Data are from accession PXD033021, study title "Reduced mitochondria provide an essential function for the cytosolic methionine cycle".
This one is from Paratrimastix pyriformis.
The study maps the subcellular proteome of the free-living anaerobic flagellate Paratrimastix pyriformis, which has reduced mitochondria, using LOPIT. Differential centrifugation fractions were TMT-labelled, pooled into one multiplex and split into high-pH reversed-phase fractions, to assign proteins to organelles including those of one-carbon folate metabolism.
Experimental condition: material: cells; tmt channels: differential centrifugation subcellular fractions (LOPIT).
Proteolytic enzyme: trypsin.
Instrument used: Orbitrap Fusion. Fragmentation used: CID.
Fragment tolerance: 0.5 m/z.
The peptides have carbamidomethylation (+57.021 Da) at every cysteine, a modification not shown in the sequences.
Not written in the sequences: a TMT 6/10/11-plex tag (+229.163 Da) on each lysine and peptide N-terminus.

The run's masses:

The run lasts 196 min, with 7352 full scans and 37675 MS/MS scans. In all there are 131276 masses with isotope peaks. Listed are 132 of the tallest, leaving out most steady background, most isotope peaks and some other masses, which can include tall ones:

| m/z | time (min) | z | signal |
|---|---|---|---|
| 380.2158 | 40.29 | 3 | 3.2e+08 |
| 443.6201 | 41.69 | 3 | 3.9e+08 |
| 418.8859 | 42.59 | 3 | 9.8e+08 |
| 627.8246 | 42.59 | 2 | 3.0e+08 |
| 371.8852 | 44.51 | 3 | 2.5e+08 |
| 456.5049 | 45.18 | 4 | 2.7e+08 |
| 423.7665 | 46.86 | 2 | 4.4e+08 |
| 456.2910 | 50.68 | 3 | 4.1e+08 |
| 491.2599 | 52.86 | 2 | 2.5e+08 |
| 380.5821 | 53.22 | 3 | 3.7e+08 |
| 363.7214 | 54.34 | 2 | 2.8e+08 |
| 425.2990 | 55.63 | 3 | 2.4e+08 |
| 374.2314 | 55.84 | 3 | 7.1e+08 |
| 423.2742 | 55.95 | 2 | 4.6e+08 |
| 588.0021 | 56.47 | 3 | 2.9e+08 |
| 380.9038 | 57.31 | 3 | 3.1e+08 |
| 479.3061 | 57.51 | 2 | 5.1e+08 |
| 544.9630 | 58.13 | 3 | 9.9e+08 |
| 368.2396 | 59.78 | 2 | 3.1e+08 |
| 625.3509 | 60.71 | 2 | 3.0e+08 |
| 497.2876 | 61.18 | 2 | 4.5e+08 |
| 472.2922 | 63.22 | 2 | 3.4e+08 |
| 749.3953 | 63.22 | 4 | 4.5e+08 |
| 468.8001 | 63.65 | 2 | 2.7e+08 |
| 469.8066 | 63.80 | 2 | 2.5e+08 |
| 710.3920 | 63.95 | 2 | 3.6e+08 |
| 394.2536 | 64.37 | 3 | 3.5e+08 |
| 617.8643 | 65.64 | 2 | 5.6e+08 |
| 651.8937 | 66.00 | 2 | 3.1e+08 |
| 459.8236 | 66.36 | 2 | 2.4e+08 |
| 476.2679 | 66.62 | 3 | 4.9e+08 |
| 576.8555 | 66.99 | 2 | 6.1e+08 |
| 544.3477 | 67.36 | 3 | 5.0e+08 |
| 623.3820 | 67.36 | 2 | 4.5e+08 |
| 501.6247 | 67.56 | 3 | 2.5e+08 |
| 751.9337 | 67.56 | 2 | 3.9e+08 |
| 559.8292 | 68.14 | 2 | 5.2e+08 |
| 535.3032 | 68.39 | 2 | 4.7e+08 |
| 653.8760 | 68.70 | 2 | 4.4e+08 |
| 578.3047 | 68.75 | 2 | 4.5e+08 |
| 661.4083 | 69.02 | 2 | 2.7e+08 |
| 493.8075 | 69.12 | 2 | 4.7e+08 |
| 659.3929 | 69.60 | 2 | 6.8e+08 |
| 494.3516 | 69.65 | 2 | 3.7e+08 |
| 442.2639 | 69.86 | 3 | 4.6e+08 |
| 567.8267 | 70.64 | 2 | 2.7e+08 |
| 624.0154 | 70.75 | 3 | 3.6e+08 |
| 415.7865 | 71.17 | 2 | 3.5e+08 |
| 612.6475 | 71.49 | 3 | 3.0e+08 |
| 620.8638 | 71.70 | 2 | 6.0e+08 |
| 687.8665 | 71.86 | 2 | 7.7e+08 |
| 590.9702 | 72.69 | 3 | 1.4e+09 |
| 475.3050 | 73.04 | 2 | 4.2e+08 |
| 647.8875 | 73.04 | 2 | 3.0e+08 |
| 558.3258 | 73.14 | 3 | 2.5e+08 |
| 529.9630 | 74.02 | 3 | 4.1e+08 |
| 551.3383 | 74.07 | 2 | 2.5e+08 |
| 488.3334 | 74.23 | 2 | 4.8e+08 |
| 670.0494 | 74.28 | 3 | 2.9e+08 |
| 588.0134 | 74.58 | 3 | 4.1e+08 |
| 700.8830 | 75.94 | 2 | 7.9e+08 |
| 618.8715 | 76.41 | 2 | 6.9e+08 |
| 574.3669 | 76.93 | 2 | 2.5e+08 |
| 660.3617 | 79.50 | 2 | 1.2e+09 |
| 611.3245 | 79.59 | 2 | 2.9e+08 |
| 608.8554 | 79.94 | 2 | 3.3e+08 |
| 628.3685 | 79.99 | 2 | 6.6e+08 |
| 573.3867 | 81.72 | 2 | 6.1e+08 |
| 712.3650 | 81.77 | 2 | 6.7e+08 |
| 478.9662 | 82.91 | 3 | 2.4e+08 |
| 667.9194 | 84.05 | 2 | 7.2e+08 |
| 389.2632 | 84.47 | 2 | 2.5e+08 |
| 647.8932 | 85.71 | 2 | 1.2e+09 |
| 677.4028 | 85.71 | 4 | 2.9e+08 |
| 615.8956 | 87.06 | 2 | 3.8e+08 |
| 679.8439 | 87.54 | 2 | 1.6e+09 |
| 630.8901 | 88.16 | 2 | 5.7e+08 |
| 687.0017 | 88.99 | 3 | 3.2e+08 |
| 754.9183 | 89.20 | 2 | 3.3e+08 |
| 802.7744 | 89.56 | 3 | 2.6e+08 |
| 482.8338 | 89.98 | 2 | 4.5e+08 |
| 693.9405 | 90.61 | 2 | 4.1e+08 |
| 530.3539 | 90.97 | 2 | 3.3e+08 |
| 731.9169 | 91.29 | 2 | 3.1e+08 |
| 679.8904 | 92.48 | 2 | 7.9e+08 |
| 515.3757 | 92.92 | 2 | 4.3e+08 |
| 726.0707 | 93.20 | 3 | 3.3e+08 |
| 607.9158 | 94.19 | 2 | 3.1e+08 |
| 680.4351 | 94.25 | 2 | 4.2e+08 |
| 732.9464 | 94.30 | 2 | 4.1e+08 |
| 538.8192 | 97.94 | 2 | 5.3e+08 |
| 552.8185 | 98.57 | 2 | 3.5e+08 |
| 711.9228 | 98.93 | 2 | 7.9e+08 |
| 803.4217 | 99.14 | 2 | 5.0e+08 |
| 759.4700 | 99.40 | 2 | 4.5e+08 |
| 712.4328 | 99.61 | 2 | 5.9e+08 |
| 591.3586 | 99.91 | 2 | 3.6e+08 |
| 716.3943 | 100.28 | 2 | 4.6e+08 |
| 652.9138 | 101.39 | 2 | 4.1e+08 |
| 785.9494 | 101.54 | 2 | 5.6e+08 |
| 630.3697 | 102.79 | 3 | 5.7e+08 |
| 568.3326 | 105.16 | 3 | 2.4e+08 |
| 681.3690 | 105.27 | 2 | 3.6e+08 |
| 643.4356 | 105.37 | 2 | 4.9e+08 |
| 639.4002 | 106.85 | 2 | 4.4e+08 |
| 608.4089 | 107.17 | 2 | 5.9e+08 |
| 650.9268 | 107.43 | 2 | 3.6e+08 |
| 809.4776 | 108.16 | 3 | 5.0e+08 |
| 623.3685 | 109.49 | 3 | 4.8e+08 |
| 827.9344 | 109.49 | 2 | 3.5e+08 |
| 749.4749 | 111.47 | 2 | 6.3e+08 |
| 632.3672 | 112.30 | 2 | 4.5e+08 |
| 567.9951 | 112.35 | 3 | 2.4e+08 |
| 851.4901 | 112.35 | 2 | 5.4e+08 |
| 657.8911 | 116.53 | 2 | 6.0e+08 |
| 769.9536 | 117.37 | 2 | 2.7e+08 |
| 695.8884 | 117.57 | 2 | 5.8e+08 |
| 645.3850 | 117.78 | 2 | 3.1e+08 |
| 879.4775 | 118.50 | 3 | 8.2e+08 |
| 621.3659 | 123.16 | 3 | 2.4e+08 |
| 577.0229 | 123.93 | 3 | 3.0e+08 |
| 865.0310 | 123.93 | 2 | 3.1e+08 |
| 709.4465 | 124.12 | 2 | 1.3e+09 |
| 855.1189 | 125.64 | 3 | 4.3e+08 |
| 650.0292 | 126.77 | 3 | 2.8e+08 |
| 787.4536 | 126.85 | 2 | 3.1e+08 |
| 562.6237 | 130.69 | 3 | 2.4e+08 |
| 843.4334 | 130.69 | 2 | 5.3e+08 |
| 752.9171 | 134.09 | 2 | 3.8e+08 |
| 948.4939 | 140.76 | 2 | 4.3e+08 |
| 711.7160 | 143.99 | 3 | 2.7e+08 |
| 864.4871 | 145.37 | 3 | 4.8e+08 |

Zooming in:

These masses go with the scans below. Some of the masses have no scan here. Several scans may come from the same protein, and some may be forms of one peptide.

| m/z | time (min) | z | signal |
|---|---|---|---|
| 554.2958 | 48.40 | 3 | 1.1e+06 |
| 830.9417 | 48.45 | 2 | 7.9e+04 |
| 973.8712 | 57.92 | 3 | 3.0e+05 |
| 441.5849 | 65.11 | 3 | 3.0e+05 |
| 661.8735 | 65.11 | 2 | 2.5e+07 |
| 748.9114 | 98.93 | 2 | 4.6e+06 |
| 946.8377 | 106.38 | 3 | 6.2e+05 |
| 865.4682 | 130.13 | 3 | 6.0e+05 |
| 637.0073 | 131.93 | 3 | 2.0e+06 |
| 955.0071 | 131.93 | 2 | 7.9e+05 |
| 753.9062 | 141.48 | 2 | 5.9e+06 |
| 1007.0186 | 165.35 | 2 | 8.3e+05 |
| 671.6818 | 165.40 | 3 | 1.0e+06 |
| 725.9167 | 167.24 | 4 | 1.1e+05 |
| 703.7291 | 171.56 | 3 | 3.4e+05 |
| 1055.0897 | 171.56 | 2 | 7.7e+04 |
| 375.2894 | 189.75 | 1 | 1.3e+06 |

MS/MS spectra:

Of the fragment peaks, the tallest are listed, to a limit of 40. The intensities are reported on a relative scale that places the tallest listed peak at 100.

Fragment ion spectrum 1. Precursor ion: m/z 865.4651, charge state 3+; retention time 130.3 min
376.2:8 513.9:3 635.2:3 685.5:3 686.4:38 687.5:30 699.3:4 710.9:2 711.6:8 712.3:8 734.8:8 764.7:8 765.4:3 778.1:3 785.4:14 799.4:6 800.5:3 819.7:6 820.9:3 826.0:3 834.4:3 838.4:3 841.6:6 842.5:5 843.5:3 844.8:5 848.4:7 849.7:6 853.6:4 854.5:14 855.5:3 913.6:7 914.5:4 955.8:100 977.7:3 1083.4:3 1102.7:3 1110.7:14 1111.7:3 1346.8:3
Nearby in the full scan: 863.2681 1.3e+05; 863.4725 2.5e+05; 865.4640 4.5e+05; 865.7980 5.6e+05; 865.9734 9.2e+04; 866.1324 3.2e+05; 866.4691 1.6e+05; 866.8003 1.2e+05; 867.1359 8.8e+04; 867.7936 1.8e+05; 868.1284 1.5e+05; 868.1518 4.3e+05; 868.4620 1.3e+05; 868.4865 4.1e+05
Annotated peaks: {"y1": 376.2, "y4": 686.4, "y5": 799.4, "y6": 913.6, "y7^2": 513.9, "y12^2": 844.8, "b10^2": 711.6, "y5 isotope": 800.5, "y6 isotope": 914.5}
Candidate: TM[Oxidation]LEVSEEQEFINLPNVK
Match confidence: probable
Next best: nothing close
Protein: WSKP1 protein (PAPYR_6007, A0ABQ8UGE2)

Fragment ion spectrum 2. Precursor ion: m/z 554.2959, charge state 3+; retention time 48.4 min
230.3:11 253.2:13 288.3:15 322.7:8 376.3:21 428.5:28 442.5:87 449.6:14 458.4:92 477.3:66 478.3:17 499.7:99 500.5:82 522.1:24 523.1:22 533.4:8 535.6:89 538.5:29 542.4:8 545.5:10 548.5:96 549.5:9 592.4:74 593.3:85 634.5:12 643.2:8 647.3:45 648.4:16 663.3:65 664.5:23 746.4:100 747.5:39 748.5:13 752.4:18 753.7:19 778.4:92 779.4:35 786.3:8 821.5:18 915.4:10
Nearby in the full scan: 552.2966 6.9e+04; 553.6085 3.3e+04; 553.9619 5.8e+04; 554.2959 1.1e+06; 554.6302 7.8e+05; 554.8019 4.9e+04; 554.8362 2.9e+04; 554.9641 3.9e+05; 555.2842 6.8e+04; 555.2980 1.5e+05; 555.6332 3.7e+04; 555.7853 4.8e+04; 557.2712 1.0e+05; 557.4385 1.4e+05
Annotated peaks: {"y1": 376.3, "y2": 477.3, "y3": 592.4, "y4": 663.3, "y5": 778.4, "y6": 915.4, "y6^2": 458.4, "b4": 647.3, "b5": 746.4, "b6^2": 442.5, "b7^2": 499.7, "b8^2": 535.6, "b10^2": 643.2, "b10-18^2": 634.5, "p-18^3": 548.5, "y2 isotope": 478.3, "b4 isotope": 648.4, "y4 isotope": 664.5, "b5 isotope": 747.5, "y5 isotope": 779.4}
Candidate: AMSQVHDADTK
Match confidence: secure
Next best: nothing close
Protein: L-type lectin-like domain-containing protein (PAPYR_3401, A0ABQ8URN2)

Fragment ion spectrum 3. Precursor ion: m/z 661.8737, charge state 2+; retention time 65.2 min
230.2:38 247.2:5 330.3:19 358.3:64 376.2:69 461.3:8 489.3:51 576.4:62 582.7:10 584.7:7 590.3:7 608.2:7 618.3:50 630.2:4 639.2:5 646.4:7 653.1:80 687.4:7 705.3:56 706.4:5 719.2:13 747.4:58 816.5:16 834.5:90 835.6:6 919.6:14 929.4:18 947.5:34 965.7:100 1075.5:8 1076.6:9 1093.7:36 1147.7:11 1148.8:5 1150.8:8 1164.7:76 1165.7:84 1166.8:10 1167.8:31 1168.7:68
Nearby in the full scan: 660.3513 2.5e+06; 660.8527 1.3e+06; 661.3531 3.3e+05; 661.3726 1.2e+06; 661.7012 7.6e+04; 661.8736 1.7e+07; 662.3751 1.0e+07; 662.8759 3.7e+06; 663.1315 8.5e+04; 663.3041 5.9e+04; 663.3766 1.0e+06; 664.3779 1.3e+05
Annotated peaks: {"y1": 376.2, "y3": 576.4, "y4": 705.3, "y5": 834.5, "y6": 965.7, "b1": 358.3, "b3": 618.3, "b4": 747.4, "b6": 947.5, "y4-18": 687.4, "y5-18": 816.5, "b6-18": 929.4, "a1": 330.3, "a2": 461.3, "a3": 590.3, "a6": 919.6, "b2 or y2": 489.3, "p-18^2": 653.1, "y4 isotope": 706.4, "y5 isotope": 835.6}
Candidate: QMEESIK
Match confidence: secure
Next best: nothing close
Protein: L-type lectin-like domain-containing protein (PAPYR_3401, A0ABQ8URN2)

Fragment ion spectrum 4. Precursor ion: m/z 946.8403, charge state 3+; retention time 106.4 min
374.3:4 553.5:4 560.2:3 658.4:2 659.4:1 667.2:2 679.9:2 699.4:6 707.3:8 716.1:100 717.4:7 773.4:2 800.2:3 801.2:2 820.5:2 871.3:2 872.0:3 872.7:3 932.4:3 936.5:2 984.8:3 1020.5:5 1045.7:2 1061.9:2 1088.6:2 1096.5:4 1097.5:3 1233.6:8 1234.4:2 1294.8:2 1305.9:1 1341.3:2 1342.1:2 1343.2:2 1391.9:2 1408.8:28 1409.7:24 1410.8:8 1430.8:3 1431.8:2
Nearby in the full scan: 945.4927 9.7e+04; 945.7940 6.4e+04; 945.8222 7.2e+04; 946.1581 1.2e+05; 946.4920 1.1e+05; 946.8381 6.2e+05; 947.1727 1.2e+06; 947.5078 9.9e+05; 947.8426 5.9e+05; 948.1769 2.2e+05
Annotated peaks: {"y3": 374.3, "y7": 800.2, "y10": 1096.5, "y13": 1408.8, "b4": 560.2, "b5": 707.3, "b6": 820.5, "b8^2": 553.5, "b11": 1430.8, "b11^2": 716.1, "b14^2": 872.0, "b16^2": 984.8, "b17^2": 1020.5, "b21^2": 1233.6, "y10 isotope": 1097.5, "y13 isotope": 1409.7, "b11 isotope": 1431.8}
Candidate: TSAAFLERPLDPTNPQAPLTDAQR
Match confidence: probable
Next best: nothing close
Protein: L-type lectin-like domain-containing protein (PAPYR_3401, A0ABQ8URN2)

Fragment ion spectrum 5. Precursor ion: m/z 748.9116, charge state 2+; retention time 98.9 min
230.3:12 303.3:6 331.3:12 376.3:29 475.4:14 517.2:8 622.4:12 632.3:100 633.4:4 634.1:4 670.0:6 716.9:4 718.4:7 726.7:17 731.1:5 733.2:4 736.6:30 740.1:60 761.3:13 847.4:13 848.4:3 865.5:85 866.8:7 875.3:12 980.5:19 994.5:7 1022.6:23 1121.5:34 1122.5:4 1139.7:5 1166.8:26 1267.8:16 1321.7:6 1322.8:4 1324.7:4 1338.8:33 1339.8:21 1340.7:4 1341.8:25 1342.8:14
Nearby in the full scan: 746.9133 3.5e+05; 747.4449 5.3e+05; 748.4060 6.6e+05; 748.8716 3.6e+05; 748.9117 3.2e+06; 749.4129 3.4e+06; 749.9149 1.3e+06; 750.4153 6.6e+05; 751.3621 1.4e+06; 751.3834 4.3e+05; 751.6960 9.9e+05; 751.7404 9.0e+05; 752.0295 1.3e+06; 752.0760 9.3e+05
Annotated peaks: {"y1": 376.3, "y2": 475.4, "y3": 622.4, "y4": 736.6, "y5": 865.5, "y6": 980.5, "y7": 1166.8, "b1": 331.3, "b3": 632.3, "b4": 761.3, "b5": 875.3, "b6": 1022.6, "b7": 1121.5, "y4-18": 718.4, "a1": 303.3, "a6": 994.5, "a5 or y5-18": 847.4, "p-18^2": 740.1, "b3 isotope": 633.4, "b7 isotope": 1122.5}
Candidate: TWDENFVK
Match confidence: secure
Next best: nothing close
Protein: WSKP1 protein (PAPYR_6007, A0ABQ8UGE2)

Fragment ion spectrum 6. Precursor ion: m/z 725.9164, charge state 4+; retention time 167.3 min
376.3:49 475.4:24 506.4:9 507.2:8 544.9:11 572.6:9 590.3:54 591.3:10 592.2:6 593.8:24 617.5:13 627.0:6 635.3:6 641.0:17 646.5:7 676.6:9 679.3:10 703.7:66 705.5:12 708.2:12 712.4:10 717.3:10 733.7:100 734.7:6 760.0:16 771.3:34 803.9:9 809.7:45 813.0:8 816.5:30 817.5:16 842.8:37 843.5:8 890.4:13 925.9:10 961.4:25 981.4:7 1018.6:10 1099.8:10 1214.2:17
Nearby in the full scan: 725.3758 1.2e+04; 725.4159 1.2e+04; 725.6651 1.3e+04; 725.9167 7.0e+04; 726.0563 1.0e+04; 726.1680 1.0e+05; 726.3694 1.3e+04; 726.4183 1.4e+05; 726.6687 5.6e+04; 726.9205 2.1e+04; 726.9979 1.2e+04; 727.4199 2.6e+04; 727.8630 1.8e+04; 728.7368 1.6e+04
Annotated peaks: {"y1": 376.3, "y2": 475.4, "y3": 590.3, "y4": 703.7, "y9^2": 635.3, "b7^2": 646.5, "b9^2": 760.0, "b10^2": 816.5, "b11^2": 890.4, "b12^2": 925.9, "b13^2": 961.4, "b15^2": 1099.8, "y3 isotope": 591.3}
Candidate: VDKETLFNLIM[Oxidation]AANYLDVK
Match confidence: secure
Next best: nothing close
Protein: WSKP1 protein (PAPYR_6007, A0ABQ8UGE2)

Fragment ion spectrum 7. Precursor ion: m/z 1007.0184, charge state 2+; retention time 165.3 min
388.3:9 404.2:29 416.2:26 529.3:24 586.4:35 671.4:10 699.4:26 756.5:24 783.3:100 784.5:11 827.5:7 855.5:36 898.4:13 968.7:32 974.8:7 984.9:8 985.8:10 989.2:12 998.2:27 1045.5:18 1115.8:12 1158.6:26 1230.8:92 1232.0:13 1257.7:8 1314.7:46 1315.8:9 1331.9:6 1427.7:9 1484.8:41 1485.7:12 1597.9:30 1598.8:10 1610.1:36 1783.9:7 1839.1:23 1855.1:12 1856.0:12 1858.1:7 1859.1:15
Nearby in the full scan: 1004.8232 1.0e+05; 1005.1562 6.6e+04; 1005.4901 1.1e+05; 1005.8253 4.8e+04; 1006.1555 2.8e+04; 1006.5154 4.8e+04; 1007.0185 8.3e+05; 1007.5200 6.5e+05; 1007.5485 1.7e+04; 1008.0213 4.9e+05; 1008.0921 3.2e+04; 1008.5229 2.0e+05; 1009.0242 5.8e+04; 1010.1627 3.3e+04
Annotated peaks: {"y3": 404.2, "y6": 783.3, "y7": 898.4, "y8": 1045.5, "y9": 1158.6, "y10": 1257.7, "y11": 1314.7, "y12": 1427.7, "y13": 1484.8, "y14": 1597.9, "b1": 416.2, "b2": 529.3, "b3": 586.4, "b4": 699.4, "b5": 756.5, "b6": 855.5, "b7": 968.7, "b8": 1115.8, "b9": 1230.8, "b10": 1331.9, "b12": 1610.1, "b14": 1839.1, "a1": 388.3, "a4": 671.4, "a6": 827.5, "p-18^2": 998.2, "b9 isotope": 1232.0, "y11 isotope": 1315.8, "y13 isotope": 1485.7, "y14 isotope": 1598.8}
Candidate: WLGLGVIFDTYDNDR
Match confidence: secure
Next best: nothing close
Protein: L-type lectin-like domain-containing protein (PAPYR_3401, A0ABQ8URN2)

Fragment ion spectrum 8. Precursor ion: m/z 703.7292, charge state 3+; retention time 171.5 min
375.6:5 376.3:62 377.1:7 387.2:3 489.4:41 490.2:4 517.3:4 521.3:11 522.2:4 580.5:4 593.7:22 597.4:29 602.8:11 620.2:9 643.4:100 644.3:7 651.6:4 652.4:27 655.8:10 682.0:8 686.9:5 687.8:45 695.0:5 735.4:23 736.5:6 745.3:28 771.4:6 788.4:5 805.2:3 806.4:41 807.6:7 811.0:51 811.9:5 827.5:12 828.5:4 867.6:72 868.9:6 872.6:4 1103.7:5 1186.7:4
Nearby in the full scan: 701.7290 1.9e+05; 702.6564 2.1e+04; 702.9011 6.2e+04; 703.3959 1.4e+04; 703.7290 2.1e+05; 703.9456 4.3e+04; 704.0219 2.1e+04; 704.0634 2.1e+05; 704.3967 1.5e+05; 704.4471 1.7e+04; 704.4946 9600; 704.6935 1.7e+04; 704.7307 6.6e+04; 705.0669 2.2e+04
Annotated peaks: {"y1": 376.3, "y2": 489.4, "y3": 620.2, "y4": 735.4, "y5": 806.4, "b5": 771.4, "b6": 872.6, "b9^2": 602.8, "b10^2": 652.4, "b11^2": 687.8, "b12^2": 745.3, "b13^2": 811.0, "b14^2": 867.6, "y5-18": 788.4, "b9-18^2": 593.7, "b10-18^2": 643.4, "y1 isotope": 377.1, "y2 isotope": 490.2}
Candidate: SLLDLTCATVAN[Deamidated]MLK
Match confidence: secure
Next best: nothing close
Protein: WSKP1 protein (PAPYR_6007, A0ABQ8UGE2)

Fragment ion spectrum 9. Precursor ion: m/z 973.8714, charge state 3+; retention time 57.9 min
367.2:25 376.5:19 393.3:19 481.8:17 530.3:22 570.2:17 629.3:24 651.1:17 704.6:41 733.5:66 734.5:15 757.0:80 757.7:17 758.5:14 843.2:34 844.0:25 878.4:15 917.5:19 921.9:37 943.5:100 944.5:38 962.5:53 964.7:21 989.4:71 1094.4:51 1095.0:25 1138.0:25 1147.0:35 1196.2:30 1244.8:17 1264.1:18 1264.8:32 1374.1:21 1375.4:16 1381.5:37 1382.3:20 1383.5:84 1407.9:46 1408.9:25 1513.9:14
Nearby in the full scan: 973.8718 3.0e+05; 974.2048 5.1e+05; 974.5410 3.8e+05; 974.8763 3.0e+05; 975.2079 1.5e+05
Annotated peaks: {"y1": 376.5, "y2": 733.5, "y2^2": 367.2, "y4": 962.5, "y4^2": 481.8, "y9": 1407.9, "y9^2": 704.6, "y12^2": 989.4, "y17^3": 843.2, "b1": 393.3, "b2": 530.3, "b3": 629.3, "b6": 943.5, "b7^2": 651.1, "b9^2": 757.0, "b12^2": 878.4, "b13^2": 921.9, "b16^2": 1094.4, "y2 isotope": 734.5, "b6 isotope": 944.5, "y9 isotope": 1408.9}
Candidate: YHVQADKPDSGVSDNDKK
Match confidence: secure
Next best: nothing close
Protein: WSKP1 protein (PAPYR_6007, A0ABQ8UGE2)

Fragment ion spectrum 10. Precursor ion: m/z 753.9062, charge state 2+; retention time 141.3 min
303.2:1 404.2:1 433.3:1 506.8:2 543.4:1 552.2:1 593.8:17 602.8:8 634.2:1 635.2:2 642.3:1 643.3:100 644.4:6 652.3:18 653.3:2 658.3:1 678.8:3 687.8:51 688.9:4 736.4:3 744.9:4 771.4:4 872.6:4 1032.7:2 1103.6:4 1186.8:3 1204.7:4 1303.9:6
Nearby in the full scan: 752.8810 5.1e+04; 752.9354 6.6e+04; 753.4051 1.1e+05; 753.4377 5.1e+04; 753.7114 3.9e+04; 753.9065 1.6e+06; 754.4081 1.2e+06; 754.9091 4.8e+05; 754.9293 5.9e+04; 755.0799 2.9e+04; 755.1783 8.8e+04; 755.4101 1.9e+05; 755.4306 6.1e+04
Annotated peaks: {"y3": 303.2, "y4": 404.2, "y6": 635.2, "y7": 736.4, "b3": 543.4, "b5": 771.4, "b6": 872.6, "b7": 1032.7, "b8": 1103.6, "b9": 1204.7, "b10": 1303.9, "b9-18": 1186.8, "p-18^2": 744.9}
Candidate: SLLDLTCATVAN
Match confidence: probable
Next best: nothing close
Protein: WSKP1 protein (PAPYR_6007, A0ABQ8UGE2)

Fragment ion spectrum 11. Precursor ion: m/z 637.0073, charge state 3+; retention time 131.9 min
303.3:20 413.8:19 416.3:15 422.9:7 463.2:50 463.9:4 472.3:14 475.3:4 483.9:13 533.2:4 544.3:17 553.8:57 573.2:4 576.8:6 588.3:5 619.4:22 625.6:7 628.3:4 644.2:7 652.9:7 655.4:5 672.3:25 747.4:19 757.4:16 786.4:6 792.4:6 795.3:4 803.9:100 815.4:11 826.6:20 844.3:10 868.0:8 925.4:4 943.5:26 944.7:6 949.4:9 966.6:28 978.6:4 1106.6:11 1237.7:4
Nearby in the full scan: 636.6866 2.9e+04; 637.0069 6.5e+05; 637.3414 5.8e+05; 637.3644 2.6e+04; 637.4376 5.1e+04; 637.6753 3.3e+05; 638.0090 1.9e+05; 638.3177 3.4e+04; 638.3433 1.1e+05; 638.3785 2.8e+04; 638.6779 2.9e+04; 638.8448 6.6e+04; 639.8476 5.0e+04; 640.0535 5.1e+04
Annotated peaks: {"y2": 303.3, "y3": 416.3, "y4": 544.3, "y5": 672.3, "y7": 966.6, "y7^2": 483.9, "y8^2": 533.2, "y9^2": 576.8, "b3": 573.2, "b4": 644.2, "b5": 757.4, "b6": 844.3, "b7": 943.5, "b7^2": 472.3, "b8": 1106.6, "b8^2": 553.8, "b9": 1237.7, "b9^2": 619.4, "b11^2": 747.4, "b12^2": 803.9, "b13^2": 868.0, "y5-17": 655.4, "y6-17": 786.4, "y7-17": 949.4, "b6-18": 826.6, "b7-18^2": 463.2, "b7 isotope": 944.7}
Candidate: DVEALSVYMQQLQR
Match confidence: secure
Next best: nothing close
Protein: L-type lectin-like domain-containing protein (PAPYR_3401, A0ABQ8URN2)

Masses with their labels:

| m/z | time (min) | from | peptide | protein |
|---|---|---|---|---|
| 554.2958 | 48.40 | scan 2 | AMSQVHDADTK | L-type lectin-like domain-containing protein (A0ABQ8URN2) |
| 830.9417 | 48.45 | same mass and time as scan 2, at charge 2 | AMSQVHDADTK | L-type lectin-like domain-containing protein (A0ABQ8URN2) |
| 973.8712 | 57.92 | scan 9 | YHVQADKPDSGVSDNDKK | WSKP1 protein (A0ABQ8UGE2) |
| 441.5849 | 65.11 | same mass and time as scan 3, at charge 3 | QMEESIK | L-type lectin-like domain-containing protein (A0ABQ8URN2) |
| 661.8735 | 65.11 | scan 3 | QMEESIK | L-type lectin-like domain-containing protein (A0ABQ8URN2) |
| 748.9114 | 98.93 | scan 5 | TWDENFVK | WSKP1 protein (A0ABQ8UGE2) |
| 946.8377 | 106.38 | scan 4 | TSAAFLERPLDPTNPQAPLTDAQR | L-type lectin-like domain-containing protein (A0ABQ8URN2) |
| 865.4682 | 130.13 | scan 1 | TM[Oxidation]LEVSEEQEFINLPNVK | WSKP1 protein (A0ABQ8UGE2) |
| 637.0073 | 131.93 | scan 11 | DVEALSVYMQQLQR | L-type lectin-like domain-containing protein (A0ABQ8URN2) |
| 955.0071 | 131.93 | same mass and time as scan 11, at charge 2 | DVEALSVYMQQLQR | L-type lectin-like domain-containing protein (A0ABQ8URN2) |
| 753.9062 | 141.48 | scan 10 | SLLDLTCATVAN | WSKP1 protein (A0ABQ8UGE2) |
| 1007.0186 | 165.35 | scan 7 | WLGLGVIFDTYDNDR | L-type lectin-like domain-containing protein (A0ABQ8URN2) |
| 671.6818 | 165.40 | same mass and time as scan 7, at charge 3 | WLGLGVIFDTYDNDR | L-type lectin-like domain-containing protein (A0ABQ8URN2) |
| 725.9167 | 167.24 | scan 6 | VDKETLFNLIM[Oxidation]AANYLDVK | WSKP1 protein (A0ABQ8UGE2) |
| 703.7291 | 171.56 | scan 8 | SLLDLTCATVAN[Deamidated]MLK | WSKP1 protein (A0ABQ8UGE2) |
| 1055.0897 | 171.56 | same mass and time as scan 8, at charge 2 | SLLDLTCATVAN[Deamidated]MLK | WSKP1 protein (A0ABQ8UGE2) |
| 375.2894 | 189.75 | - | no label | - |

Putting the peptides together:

- Scans 1, 5, 6, 8, 9 and 10: 6 peptides of WSKP1 protein (PAPYR_6007, A0ABQ8UGE2). These scans cover residues 44-61 and 74-133 of its 167 residues.
- Scans 2, 3, 4, 7 and 11: 5 peptides of L-type lectin-like domain-containing protein (PAPYR_3401, A0ABQ8URN2). These scans cover residues 130-144, 312-335, 376-400 and 459-465 of its 502 residues.